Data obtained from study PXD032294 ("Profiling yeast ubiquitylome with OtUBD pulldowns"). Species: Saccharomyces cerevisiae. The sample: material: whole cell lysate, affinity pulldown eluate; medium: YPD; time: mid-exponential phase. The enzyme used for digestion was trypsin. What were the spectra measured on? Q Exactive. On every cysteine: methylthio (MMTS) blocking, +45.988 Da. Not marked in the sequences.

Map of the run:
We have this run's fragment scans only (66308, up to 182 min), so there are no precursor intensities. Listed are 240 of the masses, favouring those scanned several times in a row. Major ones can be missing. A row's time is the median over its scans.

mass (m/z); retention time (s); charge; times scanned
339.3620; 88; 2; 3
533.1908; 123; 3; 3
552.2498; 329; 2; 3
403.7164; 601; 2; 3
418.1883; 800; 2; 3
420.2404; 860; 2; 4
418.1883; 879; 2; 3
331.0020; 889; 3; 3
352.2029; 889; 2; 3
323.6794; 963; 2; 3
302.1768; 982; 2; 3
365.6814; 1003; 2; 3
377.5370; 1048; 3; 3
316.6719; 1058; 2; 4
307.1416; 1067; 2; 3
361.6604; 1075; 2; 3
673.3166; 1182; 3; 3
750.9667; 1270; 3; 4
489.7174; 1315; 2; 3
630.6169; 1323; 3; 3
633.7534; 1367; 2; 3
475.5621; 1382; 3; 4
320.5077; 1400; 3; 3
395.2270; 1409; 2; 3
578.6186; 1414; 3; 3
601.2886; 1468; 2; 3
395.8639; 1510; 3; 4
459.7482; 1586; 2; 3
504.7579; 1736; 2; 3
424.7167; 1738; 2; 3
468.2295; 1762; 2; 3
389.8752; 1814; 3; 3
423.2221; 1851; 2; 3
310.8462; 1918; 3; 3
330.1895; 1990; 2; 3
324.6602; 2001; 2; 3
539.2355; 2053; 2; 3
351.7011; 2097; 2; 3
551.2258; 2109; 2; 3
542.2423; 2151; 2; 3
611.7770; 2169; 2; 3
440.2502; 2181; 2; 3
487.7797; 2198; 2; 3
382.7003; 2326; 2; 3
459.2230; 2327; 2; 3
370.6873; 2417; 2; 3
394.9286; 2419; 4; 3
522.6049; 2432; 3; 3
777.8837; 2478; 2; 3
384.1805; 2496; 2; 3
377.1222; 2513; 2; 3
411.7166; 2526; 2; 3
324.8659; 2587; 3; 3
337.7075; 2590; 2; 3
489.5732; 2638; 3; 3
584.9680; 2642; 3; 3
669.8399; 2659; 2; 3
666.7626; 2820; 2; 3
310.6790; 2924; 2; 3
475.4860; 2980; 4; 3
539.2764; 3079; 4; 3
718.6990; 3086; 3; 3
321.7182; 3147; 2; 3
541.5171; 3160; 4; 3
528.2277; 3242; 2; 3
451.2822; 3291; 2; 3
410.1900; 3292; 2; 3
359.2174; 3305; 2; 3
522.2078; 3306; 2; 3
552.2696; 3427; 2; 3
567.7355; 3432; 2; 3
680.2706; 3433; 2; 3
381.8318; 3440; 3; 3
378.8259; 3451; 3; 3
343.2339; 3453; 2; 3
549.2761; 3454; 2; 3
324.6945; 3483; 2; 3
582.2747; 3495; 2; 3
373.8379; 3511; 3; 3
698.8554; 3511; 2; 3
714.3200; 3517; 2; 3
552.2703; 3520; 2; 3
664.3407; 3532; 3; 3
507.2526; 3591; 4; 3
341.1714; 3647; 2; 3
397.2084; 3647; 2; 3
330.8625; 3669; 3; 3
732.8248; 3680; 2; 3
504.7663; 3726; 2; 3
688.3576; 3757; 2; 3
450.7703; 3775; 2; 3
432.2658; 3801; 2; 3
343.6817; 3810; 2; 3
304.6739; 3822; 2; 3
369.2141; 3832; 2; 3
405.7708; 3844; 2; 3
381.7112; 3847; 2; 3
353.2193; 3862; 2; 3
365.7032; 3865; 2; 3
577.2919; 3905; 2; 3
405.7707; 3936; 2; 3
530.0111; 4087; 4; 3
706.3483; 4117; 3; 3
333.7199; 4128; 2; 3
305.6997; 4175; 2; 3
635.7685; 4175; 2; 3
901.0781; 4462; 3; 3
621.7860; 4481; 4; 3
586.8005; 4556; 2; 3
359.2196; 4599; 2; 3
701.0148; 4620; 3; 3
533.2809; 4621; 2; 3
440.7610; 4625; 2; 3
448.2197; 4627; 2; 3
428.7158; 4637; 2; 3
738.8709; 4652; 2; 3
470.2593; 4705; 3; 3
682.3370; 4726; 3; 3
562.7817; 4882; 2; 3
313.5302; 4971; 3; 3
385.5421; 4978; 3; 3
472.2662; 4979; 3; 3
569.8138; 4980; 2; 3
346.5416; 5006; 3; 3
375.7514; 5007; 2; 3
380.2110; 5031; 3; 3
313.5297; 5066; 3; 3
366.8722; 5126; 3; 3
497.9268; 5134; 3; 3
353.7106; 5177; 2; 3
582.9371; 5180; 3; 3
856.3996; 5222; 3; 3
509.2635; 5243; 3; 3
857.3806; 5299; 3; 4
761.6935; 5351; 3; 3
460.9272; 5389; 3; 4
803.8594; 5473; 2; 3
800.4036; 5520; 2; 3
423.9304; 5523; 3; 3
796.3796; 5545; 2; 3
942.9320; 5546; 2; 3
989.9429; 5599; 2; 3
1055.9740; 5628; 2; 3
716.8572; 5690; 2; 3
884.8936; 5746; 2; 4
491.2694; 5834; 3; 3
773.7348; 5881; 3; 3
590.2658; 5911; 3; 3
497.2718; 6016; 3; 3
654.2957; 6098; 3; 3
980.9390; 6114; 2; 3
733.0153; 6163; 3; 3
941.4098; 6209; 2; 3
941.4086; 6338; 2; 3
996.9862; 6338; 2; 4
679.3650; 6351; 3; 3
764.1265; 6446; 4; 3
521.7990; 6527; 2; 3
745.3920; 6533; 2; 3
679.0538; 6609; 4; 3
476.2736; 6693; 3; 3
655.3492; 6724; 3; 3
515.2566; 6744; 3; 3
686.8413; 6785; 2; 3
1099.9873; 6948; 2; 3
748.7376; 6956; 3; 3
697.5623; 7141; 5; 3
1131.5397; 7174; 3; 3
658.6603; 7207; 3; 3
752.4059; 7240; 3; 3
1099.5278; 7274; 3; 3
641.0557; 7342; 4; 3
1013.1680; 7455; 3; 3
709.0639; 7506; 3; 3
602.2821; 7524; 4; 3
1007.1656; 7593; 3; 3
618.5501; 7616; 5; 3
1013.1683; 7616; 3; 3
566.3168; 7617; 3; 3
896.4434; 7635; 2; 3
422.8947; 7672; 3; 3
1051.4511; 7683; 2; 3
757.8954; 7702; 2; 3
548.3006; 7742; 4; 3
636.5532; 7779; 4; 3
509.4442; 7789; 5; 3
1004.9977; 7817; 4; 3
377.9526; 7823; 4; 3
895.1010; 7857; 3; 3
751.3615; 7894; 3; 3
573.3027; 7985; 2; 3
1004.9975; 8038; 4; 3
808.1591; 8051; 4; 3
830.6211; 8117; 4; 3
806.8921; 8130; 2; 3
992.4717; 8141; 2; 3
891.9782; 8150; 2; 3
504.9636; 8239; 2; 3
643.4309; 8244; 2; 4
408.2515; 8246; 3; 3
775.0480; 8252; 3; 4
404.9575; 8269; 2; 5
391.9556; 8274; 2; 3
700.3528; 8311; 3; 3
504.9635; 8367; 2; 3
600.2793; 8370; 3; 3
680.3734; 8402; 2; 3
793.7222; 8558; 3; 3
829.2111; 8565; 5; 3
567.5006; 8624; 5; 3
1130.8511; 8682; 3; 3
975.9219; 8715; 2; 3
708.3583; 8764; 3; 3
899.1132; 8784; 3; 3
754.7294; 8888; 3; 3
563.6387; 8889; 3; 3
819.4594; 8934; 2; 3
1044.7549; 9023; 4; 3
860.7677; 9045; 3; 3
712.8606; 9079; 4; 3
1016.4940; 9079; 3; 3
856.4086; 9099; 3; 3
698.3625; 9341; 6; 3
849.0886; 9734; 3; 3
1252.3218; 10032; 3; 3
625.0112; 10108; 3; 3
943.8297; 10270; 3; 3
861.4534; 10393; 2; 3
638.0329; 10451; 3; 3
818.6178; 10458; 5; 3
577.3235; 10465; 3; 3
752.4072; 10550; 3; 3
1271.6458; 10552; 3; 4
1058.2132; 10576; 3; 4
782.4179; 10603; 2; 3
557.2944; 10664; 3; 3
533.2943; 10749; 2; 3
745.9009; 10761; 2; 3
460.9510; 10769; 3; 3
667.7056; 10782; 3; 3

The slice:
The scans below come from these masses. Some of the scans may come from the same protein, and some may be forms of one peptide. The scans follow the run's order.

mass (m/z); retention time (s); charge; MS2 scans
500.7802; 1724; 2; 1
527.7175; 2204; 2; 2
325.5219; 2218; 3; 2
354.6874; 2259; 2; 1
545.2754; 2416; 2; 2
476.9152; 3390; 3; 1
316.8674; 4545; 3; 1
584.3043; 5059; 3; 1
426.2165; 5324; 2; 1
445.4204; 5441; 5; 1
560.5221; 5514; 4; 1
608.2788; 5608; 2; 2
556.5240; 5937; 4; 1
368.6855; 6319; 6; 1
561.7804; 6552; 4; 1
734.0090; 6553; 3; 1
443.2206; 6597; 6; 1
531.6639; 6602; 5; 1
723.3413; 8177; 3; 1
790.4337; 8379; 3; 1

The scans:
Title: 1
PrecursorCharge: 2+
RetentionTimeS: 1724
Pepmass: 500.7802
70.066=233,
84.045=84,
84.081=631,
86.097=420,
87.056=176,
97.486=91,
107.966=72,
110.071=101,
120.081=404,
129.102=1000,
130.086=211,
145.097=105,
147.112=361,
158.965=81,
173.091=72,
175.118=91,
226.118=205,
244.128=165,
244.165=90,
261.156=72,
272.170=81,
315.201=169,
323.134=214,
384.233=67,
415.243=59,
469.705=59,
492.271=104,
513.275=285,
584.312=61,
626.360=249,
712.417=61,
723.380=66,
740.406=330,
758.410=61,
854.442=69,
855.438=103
Possible identities:
1. RINELNNK: confident
Labelled peaks: 84.045: imm E-H2O, 84.081: imm K-NH3, 86.097: imm L/I, 87.056: imm N, 129.102: y1-H2O, 130.086: y1-NH3, 147.112: y1, 244.128: y2-NH3, 261.156: y2, 384.233: b3, 492.271: p-NH3(2+), 513.275: b4, 626.360: b5, 723.380: b6-NH3, 740.406: b6, 854.442: b7

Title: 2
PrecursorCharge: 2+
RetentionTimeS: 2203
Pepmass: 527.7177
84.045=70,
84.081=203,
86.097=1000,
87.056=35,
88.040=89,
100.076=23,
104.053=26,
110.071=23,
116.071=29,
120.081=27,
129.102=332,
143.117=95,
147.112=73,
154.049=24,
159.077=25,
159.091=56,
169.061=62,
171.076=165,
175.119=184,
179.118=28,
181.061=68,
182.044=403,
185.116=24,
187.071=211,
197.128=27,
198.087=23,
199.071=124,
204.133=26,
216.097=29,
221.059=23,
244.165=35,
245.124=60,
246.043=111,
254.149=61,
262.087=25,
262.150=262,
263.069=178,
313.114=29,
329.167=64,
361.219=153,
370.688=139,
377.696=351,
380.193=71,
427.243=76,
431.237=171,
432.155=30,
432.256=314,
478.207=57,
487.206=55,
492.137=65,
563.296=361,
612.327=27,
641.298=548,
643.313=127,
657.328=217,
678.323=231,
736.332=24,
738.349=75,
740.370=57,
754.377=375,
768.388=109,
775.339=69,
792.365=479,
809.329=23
Possible identities:
1. DM[+15.9949]NDMAVSR: confident
Labelled peaks: 87.056: imm N, 88.040: a1, 104.053: imm M, 175.119: y1, 199.071: b2-CH4SO, 245.124: y2-NH3, 262.150: y2, 263.069: b2, 313.114: b3-CH4SO, 361.219: y3, 432.155: int NDMA, 432.256: y4, 492.137: b4, 563.296: y5, 678.323: y6, 775.339: y7-NH3, 792.365: y7

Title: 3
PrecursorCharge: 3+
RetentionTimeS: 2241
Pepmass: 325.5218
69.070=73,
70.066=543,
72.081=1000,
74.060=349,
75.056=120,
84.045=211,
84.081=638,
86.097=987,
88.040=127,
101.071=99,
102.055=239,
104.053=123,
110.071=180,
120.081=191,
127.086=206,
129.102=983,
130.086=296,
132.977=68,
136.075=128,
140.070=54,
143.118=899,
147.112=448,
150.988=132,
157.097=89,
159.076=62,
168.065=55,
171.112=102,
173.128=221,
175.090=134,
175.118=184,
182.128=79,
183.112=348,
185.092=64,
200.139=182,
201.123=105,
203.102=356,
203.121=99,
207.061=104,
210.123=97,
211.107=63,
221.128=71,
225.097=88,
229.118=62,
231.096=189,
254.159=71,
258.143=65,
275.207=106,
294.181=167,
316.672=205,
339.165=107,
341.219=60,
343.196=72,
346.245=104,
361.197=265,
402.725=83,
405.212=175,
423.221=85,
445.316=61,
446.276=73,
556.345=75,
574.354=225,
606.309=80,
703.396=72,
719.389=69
Possible identities:
1. GITEEVAKK: confident
Labelled peaks: 72.081: imm V, 74.060: y1(2+), 84.045: imm E-H2O, 84.081: imm K-NH3, 86.097: imm L/I, 102.055: imm E, 129.102: y1-H2O, 130.086: y1-NH3, 143.118: a2, 147.112: y1, 171.112: b2, 275.207: y2, 343.196: y6-H2O(2+), 346.245: y3, 402.725: y7(2+), 445.316: y4, 556.345: y5-H2O, 574.354: y5, 703.396: y6

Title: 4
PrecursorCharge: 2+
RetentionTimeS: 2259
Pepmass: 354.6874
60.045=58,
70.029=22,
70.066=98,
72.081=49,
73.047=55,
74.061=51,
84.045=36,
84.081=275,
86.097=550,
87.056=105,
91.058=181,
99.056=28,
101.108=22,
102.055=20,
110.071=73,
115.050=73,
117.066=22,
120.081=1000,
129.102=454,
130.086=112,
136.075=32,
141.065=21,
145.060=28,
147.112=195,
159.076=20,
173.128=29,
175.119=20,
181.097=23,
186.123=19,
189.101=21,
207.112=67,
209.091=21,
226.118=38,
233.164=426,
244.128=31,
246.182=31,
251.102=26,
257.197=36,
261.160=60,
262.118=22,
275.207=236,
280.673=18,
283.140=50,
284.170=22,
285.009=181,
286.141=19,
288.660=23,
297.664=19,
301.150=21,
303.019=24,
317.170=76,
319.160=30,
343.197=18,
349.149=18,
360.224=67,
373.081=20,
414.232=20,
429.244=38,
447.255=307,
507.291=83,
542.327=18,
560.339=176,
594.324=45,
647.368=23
Possible identities:
1. GGSFNVK: confident
Labelled peaks: 60.045: imm S, 72.081: imm V, 84.081: imm K-NH3, 87.056: a2, 101.108: imm K, 115.050: b2, 120.081: imm F, 129.102: y1-H2O, 130.086: y1-NH3, 147.112: y1, 246.182: y2, 288.660: y5-H2O(2+), 297.664: y5(2+), 317.170: y6-H2O(2+), 343.197: y3-NH3, 349.149: b4, 360.224: y3, 507.291: y4, 594.324: y5

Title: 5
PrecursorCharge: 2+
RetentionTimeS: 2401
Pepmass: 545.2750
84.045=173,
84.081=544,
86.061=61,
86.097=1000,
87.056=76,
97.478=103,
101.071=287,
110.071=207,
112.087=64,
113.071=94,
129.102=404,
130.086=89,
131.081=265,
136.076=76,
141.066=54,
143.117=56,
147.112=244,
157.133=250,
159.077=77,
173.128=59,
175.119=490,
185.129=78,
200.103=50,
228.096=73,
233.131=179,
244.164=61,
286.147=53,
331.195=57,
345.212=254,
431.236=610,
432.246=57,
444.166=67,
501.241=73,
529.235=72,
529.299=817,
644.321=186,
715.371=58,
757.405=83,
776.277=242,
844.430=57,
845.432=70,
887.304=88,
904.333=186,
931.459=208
Possible identities:
1. GTSSLDPSPTK: confident
Labelled peaks: 84.081: imm K-NH3, 86.097: imm L/I, 129.102: y1-H2O, 130.086: y1-NH3, 131.081: a2, 141.066: b2-H2O, 147.112: y1, 159.077: b2, 228.096: b3-H2O, 345.212: y3, 432.246: y4, 529.299: y5, 644.321: y6, 757.405: y7, 844.430: y8, 931.459: y9

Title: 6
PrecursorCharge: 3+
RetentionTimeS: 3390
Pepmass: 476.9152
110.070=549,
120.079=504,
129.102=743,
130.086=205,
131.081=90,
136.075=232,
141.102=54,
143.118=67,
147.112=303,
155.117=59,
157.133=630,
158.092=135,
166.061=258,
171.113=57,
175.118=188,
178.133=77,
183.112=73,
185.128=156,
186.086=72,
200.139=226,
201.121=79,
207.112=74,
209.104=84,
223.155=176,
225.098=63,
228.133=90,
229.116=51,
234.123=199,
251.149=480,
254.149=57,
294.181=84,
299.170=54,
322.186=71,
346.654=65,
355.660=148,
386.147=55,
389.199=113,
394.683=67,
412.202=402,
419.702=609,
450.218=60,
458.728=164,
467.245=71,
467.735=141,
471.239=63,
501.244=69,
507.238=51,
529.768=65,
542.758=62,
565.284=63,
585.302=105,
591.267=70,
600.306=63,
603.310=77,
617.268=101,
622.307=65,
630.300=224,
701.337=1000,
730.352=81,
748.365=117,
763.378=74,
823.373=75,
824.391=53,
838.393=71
Possible identities:
1. KKEHSAYGSFFK: fairly confident
Labelled peaks: 110.070: imm H, 120.079: imm F, 129.102: b2(2+), 130.086: y1-NH3, 136.075: imm Y, 147.112: y1, 294.181: y2, 471.239: p-NH3(3+), 585.302: y5, 730.352: y6-H2O, 748.365: y6

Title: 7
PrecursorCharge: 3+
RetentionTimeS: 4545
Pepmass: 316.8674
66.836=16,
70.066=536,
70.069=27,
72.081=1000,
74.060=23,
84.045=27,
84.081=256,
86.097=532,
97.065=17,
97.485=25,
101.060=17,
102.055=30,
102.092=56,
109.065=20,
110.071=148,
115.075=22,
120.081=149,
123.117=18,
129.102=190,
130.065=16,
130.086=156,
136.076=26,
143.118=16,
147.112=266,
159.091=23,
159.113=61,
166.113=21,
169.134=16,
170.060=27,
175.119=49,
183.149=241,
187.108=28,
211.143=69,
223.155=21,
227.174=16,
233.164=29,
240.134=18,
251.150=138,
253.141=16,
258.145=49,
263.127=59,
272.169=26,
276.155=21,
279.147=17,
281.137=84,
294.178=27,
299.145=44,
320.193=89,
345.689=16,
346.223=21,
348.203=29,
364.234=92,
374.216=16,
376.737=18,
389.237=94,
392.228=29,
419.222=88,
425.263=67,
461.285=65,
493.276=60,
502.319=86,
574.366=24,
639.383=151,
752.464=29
Possible identities:
1. VPLHLLEK: confident
Labelled peaks: 70.066: imm P, 72.081: imm V, 74.060: y1(2+), 84.045: imm E-H2O, 84.081: imm K-NH3, 86.097: imm L/I, 102.055: imm E, 110.071: imm H, 129.102: y1-H2O, 130.086: y1-NH3, 147.112: y1, 169.134: a2, 183.149: int PL-CO, 211.143: int PL, 223.155: int LH-CO, 227.174: int LL, 251.150: int LH, 258.145: y2-H2O, 276.155: y2, 320.193: y5(2+), 348.203: int PLH, 364.234: int LHL, 376.737: y6(2+), 389.237: y3, 425.263: y7(2+), 461.285: int PLHL, 493.276: int HLLE, 502.319: y4, 574.366: int PLHLL, 639.383: y5, 752.464: y6

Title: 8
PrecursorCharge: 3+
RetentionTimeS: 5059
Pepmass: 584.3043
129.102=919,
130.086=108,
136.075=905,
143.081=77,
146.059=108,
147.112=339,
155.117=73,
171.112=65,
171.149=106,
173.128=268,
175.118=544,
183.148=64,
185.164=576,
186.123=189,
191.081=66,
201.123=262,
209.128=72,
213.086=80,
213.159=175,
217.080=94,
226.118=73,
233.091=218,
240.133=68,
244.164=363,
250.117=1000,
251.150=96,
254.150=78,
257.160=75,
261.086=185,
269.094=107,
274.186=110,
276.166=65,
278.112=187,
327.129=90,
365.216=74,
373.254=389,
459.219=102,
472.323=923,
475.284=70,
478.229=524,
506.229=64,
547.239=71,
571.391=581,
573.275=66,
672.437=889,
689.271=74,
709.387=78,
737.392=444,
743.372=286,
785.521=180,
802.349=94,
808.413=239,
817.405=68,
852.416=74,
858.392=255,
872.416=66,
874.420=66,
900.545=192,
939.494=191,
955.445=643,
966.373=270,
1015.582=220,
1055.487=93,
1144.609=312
Possible identities:
1. NYSGGKEDDITVVVVR: confident
Labelled peaks: 136.075: imm Y, 173.128: int TV-CO, 175.118: y1, 186.123: int GK, 201.123: int TV, 250.117: a2, 257.160: y2-NH3, 261.086: b2-NH3, 274.186: y2, 278.112: b2, 373.254: y3, 472.323: y4, 571.391: y5, 672.437: y6, 737.392: y14(2+), 785.521: y7, 900.545: y8, 966.373: b9, 1015.582: y9, 1144.609: y10

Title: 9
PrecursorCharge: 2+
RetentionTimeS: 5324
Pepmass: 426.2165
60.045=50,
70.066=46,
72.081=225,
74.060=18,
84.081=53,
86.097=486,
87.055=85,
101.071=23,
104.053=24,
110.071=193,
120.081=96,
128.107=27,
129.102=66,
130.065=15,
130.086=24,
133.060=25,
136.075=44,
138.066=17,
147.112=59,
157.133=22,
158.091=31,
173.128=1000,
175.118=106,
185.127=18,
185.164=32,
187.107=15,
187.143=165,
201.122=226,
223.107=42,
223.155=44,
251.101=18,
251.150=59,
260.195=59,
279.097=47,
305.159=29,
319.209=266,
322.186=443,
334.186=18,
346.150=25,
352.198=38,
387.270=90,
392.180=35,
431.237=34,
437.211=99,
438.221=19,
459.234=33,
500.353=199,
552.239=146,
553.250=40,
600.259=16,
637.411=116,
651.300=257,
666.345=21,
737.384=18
Possible identities:
1. SLVDDFR: confident
Labelled peaks: 60.045: a1, 72.081: imm V, 86.097: imm L/I, 120.081: imm F, 158.091: y1-NH3, 173.128: a2, 175.118: y1, 201.122: b2, 305.159: y2-NH3, 322.186: y2, 437.211: y3, 552.239: y4, 651.300: y5

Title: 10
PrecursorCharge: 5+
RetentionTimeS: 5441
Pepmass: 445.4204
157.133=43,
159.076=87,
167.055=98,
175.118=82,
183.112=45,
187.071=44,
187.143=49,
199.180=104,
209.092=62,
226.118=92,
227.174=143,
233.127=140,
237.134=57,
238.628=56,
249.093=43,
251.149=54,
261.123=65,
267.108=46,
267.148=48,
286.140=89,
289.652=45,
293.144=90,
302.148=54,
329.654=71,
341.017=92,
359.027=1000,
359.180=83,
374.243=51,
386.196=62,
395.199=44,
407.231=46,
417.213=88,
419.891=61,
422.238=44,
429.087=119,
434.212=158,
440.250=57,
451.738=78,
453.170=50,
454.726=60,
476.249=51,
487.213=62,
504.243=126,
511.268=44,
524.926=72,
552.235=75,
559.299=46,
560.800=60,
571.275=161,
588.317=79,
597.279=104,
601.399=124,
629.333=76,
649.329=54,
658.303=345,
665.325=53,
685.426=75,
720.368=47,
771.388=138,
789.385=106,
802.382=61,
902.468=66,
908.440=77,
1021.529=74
Possible identities:
1. DKPYFDAEHVIHISHGW[+15.9949]R: leaning
Labelled peaks: 175.118: y1, 226.118: b2-H2O, 286.140: y4(2+), 329.654: y5(2+), 359.180: y2-H2O, 386.196: y6(2+), 395.199: int ISHG, 419.891: y10(3+), 434.212: y3, 453.170: int DAEH, 454.726: y7(2+), 476.249: a4, 487.213: b4-NH3, 504.243: b4, 511.268: y8(2+), 524.926: y13(3+), 552.235: b9(2+), 560.800: y9(2+), 571.275: y4, 629.333: y10(2+), 658.303: y5, 720.368: y12-H2O(2+), 771.388: y6, 908.440: y7, 1021.529: y8

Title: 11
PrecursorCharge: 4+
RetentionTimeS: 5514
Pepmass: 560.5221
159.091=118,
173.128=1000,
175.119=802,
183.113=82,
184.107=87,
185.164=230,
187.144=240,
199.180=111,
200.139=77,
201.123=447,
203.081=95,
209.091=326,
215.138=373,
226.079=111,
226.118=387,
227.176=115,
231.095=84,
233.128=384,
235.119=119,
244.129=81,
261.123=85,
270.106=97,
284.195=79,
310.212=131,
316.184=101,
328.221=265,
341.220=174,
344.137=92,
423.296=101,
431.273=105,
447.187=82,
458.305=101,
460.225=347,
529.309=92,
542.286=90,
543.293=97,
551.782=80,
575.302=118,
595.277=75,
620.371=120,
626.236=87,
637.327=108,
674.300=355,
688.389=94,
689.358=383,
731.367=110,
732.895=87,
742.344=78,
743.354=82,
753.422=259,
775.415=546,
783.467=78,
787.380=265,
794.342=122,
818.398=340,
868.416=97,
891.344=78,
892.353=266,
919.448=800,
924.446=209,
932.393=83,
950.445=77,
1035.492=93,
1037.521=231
Possible identities:
1. DKPYFDAEHVIHISHGW[+31.9898]R: doubtful
Labelled peaks: 159.091: imm W, 175.119: y1, 226.118: b2-H2O, 244.129: b2, 637.327: y10(2+), 674.300: y5, 787.380: y6, 818.398: b14-NH3(2+), 868.416: y14(2+), 924.446: y7, 1037.521: y8

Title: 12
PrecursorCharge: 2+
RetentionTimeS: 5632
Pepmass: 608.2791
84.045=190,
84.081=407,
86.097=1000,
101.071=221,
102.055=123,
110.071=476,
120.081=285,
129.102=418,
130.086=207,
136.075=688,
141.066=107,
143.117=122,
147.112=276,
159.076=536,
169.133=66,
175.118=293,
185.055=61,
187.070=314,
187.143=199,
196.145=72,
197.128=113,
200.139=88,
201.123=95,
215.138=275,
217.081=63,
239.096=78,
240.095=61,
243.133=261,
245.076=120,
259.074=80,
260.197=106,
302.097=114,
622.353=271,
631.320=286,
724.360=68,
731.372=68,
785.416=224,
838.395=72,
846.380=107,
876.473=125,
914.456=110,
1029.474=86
Possible identities:
1. DADEYSFQLK: confident
Labelled peaks: 84.045: imm E-H2O, 84.081: imm K-NH3, 86.097: imm L/I, 101.071: imm Q, 102.055: imm E, 120.081: imm F, 129.102: y1-H2O, 130.086: y1-NH3, 136.075: imm Y, 147.112: y1, 159.076: a2, 187.070: b2, 217.081: int DE-CO, 245.076: int DE, 260.197: y2, 302.097: b3, 622.353: y5, 785.416: y6, 914.456: y7

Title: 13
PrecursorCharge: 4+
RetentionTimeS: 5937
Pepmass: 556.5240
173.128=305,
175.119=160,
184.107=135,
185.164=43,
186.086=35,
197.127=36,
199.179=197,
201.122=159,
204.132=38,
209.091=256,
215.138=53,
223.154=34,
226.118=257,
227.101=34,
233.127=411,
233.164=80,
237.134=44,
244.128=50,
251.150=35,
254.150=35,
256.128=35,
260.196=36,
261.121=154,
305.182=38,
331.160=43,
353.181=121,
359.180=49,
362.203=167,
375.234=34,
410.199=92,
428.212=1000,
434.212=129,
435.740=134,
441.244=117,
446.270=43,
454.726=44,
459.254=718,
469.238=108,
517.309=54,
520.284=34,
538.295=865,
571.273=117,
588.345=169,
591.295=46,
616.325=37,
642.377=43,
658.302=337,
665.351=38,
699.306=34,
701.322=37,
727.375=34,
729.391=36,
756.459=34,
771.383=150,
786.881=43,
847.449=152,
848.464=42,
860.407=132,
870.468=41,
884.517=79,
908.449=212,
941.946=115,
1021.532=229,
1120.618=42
Possible identities:
1. DKPYFDAEHVIHISHGW[+15.9949]R: leaning
Labelled peaks: 175.119: y1, 226.118: b2-H2O, 227.101: b2-NH3, 244.128: b2, 359.180: y2-H2O, 434.212: y3, 454.726: y7(2+), 571.273: y4, 658.302: y5, 771.383: y6, 786.881: y13(2+), 860.407: y14(2+), 908.449: y7, 941.946: y15(2+), 1021.532: y8

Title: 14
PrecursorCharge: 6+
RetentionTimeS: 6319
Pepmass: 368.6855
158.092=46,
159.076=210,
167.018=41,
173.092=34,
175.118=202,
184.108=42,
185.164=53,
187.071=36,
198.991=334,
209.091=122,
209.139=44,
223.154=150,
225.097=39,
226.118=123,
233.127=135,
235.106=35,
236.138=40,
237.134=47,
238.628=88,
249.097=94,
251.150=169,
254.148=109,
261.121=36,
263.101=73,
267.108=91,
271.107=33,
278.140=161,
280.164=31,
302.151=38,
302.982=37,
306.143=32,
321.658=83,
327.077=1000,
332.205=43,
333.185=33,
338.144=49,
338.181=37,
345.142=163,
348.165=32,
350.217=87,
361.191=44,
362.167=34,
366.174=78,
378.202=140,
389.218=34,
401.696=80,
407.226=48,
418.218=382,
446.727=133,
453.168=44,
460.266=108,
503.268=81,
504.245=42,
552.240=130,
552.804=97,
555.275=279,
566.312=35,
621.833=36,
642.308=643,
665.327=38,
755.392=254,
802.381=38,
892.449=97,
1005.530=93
Possible identities:
1. DKPYFDAEHVIHISHGWR: confident
Labelled peaks: 158.092: y1-NH3, 159.076: int DA-CO, 175.118: y1, 187.071: int DA, 209.139: int HV-CO, 223.154: int IH-CO, 225.097: int SH, 226.118: b2-H2O, 233.127: int PY-CO, 235.106: int FD-CO, 237.134: int HV, 249.097: int EH-H2O, 251.150: int IH, 261.121: int PY, 263.101: int FD, 267.108: int EH, 278.140: y4(2+), 321.658: y5(2+), 338.144: int AEH, 338.181: int HIS, 348.165: int EHV-H2O, 350.217: int HVI, 361.191: y2, 366.174: int EHV, 378.202: y6(2+), 389.218: int KPY, 418.218: y3, 446.727: y7(2+), 453.168: int DAEH, 503.268: y8(2+), 504.245: b4, 552.240: b9(2+), 552.804: y9(2+), 555.275: y4, 642.308: y5, 755.392: y6, 892.449: y7, 1005.530: y8

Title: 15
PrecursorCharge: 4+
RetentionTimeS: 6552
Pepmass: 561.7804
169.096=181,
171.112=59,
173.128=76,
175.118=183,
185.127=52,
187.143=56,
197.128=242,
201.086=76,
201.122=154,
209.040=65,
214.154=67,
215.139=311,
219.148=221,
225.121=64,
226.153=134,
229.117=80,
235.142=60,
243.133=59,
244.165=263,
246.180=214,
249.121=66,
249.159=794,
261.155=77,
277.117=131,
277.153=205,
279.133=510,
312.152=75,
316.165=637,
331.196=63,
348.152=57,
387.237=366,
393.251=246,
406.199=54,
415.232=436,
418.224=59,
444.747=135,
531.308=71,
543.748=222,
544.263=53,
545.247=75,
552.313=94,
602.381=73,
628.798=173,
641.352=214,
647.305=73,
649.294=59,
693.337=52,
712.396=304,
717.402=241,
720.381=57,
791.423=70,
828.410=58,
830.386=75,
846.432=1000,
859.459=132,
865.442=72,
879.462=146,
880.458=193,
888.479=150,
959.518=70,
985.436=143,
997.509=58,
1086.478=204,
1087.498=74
Possible identities:
1. KAALEAGAFEAVTSNHWAEGGK: fairly confident
Labelled peaks: 261.155: y3, 543.748: y10(2+), 628.798: y12(2+), 641.352: b7, 647.305: y6, 693.337: y13(2+), 712.396: b8, 859.459: b9, 985.436: y9, 1086.478: y10

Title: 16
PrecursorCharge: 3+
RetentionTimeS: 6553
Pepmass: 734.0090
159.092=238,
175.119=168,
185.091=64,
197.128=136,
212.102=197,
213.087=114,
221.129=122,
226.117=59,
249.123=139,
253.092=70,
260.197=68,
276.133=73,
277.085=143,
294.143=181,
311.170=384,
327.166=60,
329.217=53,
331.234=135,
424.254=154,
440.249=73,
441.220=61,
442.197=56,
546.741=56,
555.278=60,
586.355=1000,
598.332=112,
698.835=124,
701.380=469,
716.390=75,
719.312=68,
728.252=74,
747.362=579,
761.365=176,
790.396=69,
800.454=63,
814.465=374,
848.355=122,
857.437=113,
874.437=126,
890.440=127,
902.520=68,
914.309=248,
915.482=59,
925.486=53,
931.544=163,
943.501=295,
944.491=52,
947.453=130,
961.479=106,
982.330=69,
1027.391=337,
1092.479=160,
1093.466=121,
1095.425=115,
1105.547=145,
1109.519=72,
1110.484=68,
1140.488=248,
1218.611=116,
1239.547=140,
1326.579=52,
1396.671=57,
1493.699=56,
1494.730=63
Possible identities:
1. KVTGM[+15.9949]NNLSCM[+15.9949]EIDPSAALK: confident
Labelled peaks: 260.197: y2, 327.166: int PSAA, 329.217: b3, 331.234: y3, 440.249: int PSAAL, 546.741: b10-H2O(2+), 586.355: y6, 701.380: y7, 761.365: b7, 814.465: y8, 874.437: b8, 925.486: y9-H2O, 943.501: y9, 961.479: b9, 1092.479: b10-H2O, 1093.466: b10-NH3, 1110.484: b10, 1239.547: y11, 1326.579: y12

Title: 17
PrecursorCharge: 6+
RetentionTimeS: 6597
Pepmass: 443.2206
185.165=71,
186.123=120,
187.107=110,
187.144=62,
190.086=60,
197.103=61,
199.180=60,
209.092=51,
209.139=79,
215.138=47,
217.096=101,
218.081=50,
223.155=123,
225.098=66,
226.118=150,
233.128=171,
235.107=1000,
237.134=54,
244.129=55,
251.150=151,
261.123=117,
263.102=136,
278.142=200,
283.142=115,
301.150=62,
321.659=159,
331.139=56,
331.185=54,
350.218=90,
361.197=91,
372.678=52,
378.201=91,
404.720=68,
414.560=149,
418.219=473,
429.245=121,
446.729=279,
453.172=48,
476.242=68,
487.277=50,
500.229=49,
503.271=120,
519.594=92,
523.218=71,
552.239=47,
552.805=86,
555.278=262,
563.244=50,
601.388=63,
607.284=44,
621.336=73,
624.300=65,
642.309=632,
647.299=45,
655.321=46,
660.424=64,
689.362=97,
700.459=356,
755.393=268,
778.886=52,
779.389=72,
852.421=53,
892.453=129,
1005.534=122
Relative to scan 14, this peptide measures about 447.21 Da heavier. Recurring here: that scan's y5(2+), y6, y6(2+), y7, y7(2+), y8, y8(2+) and y9(2+).
Possible identities:
1. DFGKDKPYFDAEHVIHISHGWR: confident
Labelled peaks: 186.123: int GK, 197.103: int SH-CO, 209.139: int HV-CO, 223.155: int IH-CO, 225.098: int SH, 233.128: int PY-CO, 235.107: a2, 237.134: int HV, 244.129: int KD, 251.150: int IH, 261.123: int PY, 263.102: b2, 278.142: y4(2+), 301.150: int GKD, 321.659: y5(2+), 350.218: int HVI, 361.197: y2, 378.201: y6(2+), 414.560: y10(3+), 418.219: y3, 429.245: int GKDK, 446.729: y7(2+), 453.172: int DAEH, 487.277: int HVIH, 503.271: y8(2+), 519.594: y13(3+), 523.218: int PYFD, 552.805: y9(2+), 555.278: y4, 563.244: b5, 607.284: b10(2+), 621.336: y10(2+), 624.300: y5-H2O, 642.309: y5, 655.321: y16(3+), 755.393: y6, 778.886: y13(2+), 779.389: y13(2+) isotope, 852.421: y14(2+), 892.453: y7, 1005.534: y8

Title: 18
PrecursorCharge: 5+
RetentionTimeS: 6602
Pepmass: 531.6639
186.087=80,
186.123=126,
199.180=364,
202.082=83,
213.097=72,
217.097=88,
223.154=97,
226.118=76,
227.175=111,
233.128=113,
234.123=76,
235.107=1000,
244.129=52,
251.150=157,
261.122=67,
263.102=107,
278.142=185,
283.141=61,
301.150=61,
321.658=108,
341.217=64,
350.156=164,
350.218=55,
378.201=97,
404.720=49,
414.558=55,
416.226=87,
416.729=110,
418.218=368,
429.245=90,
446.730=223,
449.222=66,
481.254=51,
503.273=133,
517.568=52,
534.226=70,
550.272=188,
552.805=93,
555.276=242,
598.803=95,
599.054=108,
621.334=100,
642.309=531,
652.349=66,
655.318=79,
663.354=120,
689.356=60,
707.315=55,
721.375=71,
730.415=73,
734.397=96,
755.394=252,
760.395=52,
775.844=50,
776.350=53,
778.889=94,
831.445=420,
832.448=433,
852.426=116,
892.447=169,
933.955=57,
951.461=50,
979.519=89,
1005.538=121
Same neutral mass as scan 17, in a different charge state and at about the same time. Shared peaks include scan 17's y8, y8(2+), y9(2+), y10(2+), y10(3+), y13(2+), y14(2+) and y16(3+).
Possible identities:
1. DFGKDKPYFDAEHVIHISHGWR: confident
Labelled peaks: 186.123: int GK, 223.154: int IH-CO, 233.128: int PY-CO, 235.107: a2, 244.129: int KD, 251.150: int IH, 261.122: int PY, 263.102: b2, 278.142: y4(2+), 301.150: int GKD, 321.658: y5(2+), 350.218: int HVI, 378.201: y6(2+), 414.558: y10(3+), 418.218: y3, 429.245: int GKDK, 446.730: y7(2+), 481.254: y12(3+), 503.273: y8(2+), 517.568: b13(3+), 552.805: y9(2+), 555.276: y4, 621.334: y10(2+), 642.309: y5, 655.318: y16(3+), 707.315: b12(2+), 721.375: y12(2+), 755.394: y6, 775.844: b13(2+), 776.350: b13(2+) isotope, 778.889: y13(2+), 852.426: y14(2+), 892.447: y7, 933.955: y15(2+), 951.461: b8, 1005.538: y8

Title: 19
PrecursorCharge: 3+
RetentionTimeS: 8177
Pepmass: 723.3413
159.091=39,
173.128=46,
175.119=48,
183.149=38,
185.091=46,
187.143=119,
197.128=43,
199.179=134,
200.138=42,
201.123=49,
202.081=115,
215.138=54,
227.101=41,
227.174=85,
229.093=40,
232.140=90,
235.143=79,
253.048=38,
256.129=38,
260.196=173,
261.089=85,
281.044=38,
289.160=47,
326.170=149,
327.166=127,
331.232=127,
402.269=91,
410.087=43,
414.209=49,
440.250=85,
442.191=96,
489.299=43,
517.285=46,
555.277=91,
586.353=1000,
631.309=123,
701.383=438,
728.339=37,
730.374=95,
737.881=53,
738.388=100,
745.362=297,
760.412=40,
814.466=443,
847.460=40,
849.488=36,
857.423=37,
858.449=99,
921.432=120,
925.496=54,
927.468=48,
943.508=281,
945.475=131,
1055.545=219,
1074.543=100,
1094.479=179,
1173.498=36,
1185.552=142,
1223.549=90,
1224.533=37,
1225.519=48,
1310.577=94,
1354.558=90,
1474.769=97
Compared with scan 16, the neutral mass is about 32.00 Da lighter. Shared peaks include scan 16's y2, y3, y6, y7, y8 and y9.
Possible identities:
1. KVTGMNNLSCMEIDPSAALK: fairly confident
Labelled peaks: 173.128: int VT-CO, 185.091: int PS, 201.123: int VT, 229.093: int NN, 253.048: int CM-CO, 256.129: int PSA, 260.196: y2, 261.089: int ME, 281.044: int CM, 326.170: int IDP, 327.166: int PSAA, 331.232: y3, 402.269: y4, 410.087: int CME, 440.250: int PSAAL, 489.299: y5, 517.285: b5, 586.353: y6, 701.383: y7, 728.339: b7-NH3, 745.362: b7, 814.466: y8, 858.449: b8, 925.496: y9-H2O, 927.468: b9-H2O, 943.508: y9, 945.475: b9, 1074.543: y10, 1094.479: b10, 1223.549: y11, 1225.519: b11, 1310.577: y12, 1354.558: b12

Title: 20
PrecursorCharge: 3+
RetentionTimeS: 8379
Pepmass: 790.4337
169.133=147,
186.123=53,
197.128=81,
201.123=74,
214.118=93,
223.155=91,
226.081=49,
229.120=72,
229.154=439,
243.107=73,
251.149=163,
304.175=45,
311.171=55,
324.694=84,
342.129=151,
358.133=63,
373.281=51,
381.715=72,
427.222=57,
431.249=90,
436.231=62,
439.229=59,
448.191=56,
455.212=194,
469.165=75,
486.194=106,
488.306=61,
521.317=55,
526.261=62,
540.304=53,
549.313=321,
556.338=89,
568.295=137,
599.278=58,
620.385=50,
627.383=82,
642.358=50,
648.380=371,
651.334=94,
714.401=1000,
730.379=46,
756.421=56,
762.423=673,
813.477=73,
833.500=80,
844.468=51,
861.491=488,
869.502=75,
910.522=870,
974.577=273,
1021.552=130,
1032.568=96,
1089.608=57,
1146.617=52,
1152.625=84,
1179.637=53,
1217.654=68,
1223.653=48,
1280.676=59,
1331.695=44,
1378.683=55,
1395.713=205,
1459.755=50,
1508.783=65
Possible identities:
1. HLAGGLVNVLN[+0.9840]GANQPVPEDLIK: confident
Labelled peaks: 169.133: int PV-CO, 186.123: int VN-CO, 197.128: int PV, 201.123: int LN[+0.9840]-CO, 214.118: int VN, 223.155: a2, 229.120: int LN[+0.9840], 243.107: int NQ, 251.149: b2, 304.175: b3-H2O, 324.694: b7(2+), 342.129: int PED, 358.133: int N[+0.9840]GAN, 373.281: y3, 381.715: b8(2+), 431.249: b9(2+), 436.231: b5, 439.229: int NQPV, 455.212: int PEDL, 488.306: y4, 521.317: a6, 549.313: b6, 568.295: y10-NH3(2+), 620.385: a7, 648.380: b7, 651.334: int PVPEDL, 714.401: y6, 730.379: b15(2+), 762.423: b8, 813.477: y7, 833.500: a9, 844.468: b9-NH3, 861.491: b9, 910.522: y8, 974.577: b10, 1021.552: y9-NH3, 1089.608: b11, 1146.617: b12, 1152.625: y10, 1217.654: b13, 1223.653: y11, 1280.676: y12, 1331.695: b14, 1378.683: y13-NH3, 1395.713: y13, 1459.755: b15, 1508.783: y14

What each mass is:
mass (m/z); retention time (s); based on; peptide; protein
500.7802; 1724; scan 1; RINELNNK; STE18
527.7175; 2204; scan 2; DM[+15.9949]NDMAVSR; GET3
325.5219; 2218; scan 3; GITEEVAKK; RPL24A (or a close relative)
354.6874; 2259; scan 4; GGSFNVK; ARP8
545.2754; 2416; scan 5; GTSSLDPSPTK; ACK1
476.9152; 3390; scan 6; KKEHSAYGSFFK; DBP3
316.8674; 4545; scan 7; VPLHLLEK; ARP8
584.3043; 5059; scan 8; NYSGGKEDDITVVVVR; PTC7
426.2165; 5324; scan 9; SLVDDFR; RBG1
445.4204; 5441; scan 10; DKPYFDAEHVIHISHGW[+15.9949]R (uncertain); GPP1, if the peptide is right
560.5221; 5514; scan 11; DKPYFDAEHVIHISHGW[+31.9898]R (only a guess); GPP1, if the peptide is right
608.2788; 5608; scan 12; DADEYSFQLK; PTC7
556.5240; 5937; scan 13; DKPYFDAEHVIHISHGW[+15.9949]R (uncertain); GPP1, if the peptide is right
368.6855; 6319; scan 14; DKPYFDAEHVIHISHGWR; GPP1
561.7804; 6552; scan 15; KAALEAGAFEAVTSNHWAEGGK; ADE3
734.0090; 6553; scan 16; KVTGM[+15.9949]NNLSCM[+15.9949]EIDPSAALK; GET3
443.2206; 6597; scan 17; DFGKDKPYFDAEHVIHISHGWR; GPP1
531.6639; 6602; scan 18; DFGKDKPYFDAEHVIHISHGWR; GPP1
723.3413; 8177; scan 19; KVTGMNNLSCMEIDPSAALK; GET3
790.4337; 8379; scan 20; HLAGGLVNVLN[+0.9840]GANQPVPEDLIK; DBP3

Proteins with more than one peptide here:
- Scans 2, 16 and 19: 2 peptides of ATPase GET3 (GET3, Q12154). These scans cover residues 76-104 of its 354 residues.
- Scans 4 and 7: 2 peptides of Actin-like protein ARP8 (ARP8, Q12386). These scans cover residues 151-158 and 405-411 of its 881 residues.
- Scans 6 and 20: 2 peptides of ATP-dependent RNA helicase DBP3 (DBP3, P20447). These scans cover residues 469-491 and 498-509 of its 523 residues.
- Scans 8 and 12: 2 peptides of Protein phosphatase 2C homolog 7, mitochondrial (PTC7, P38797). These scans cover residues 246-255 and 326-341 of its 343 residues.
- Scans 14, 17 and 18: 2 peptides of Glycerol-1-phosphate phosphohydrolase 1 (GPP1, P41277). These scans cover residues 36-57 of its 250 residues. Scans 10, 11 and 13 may belong here too.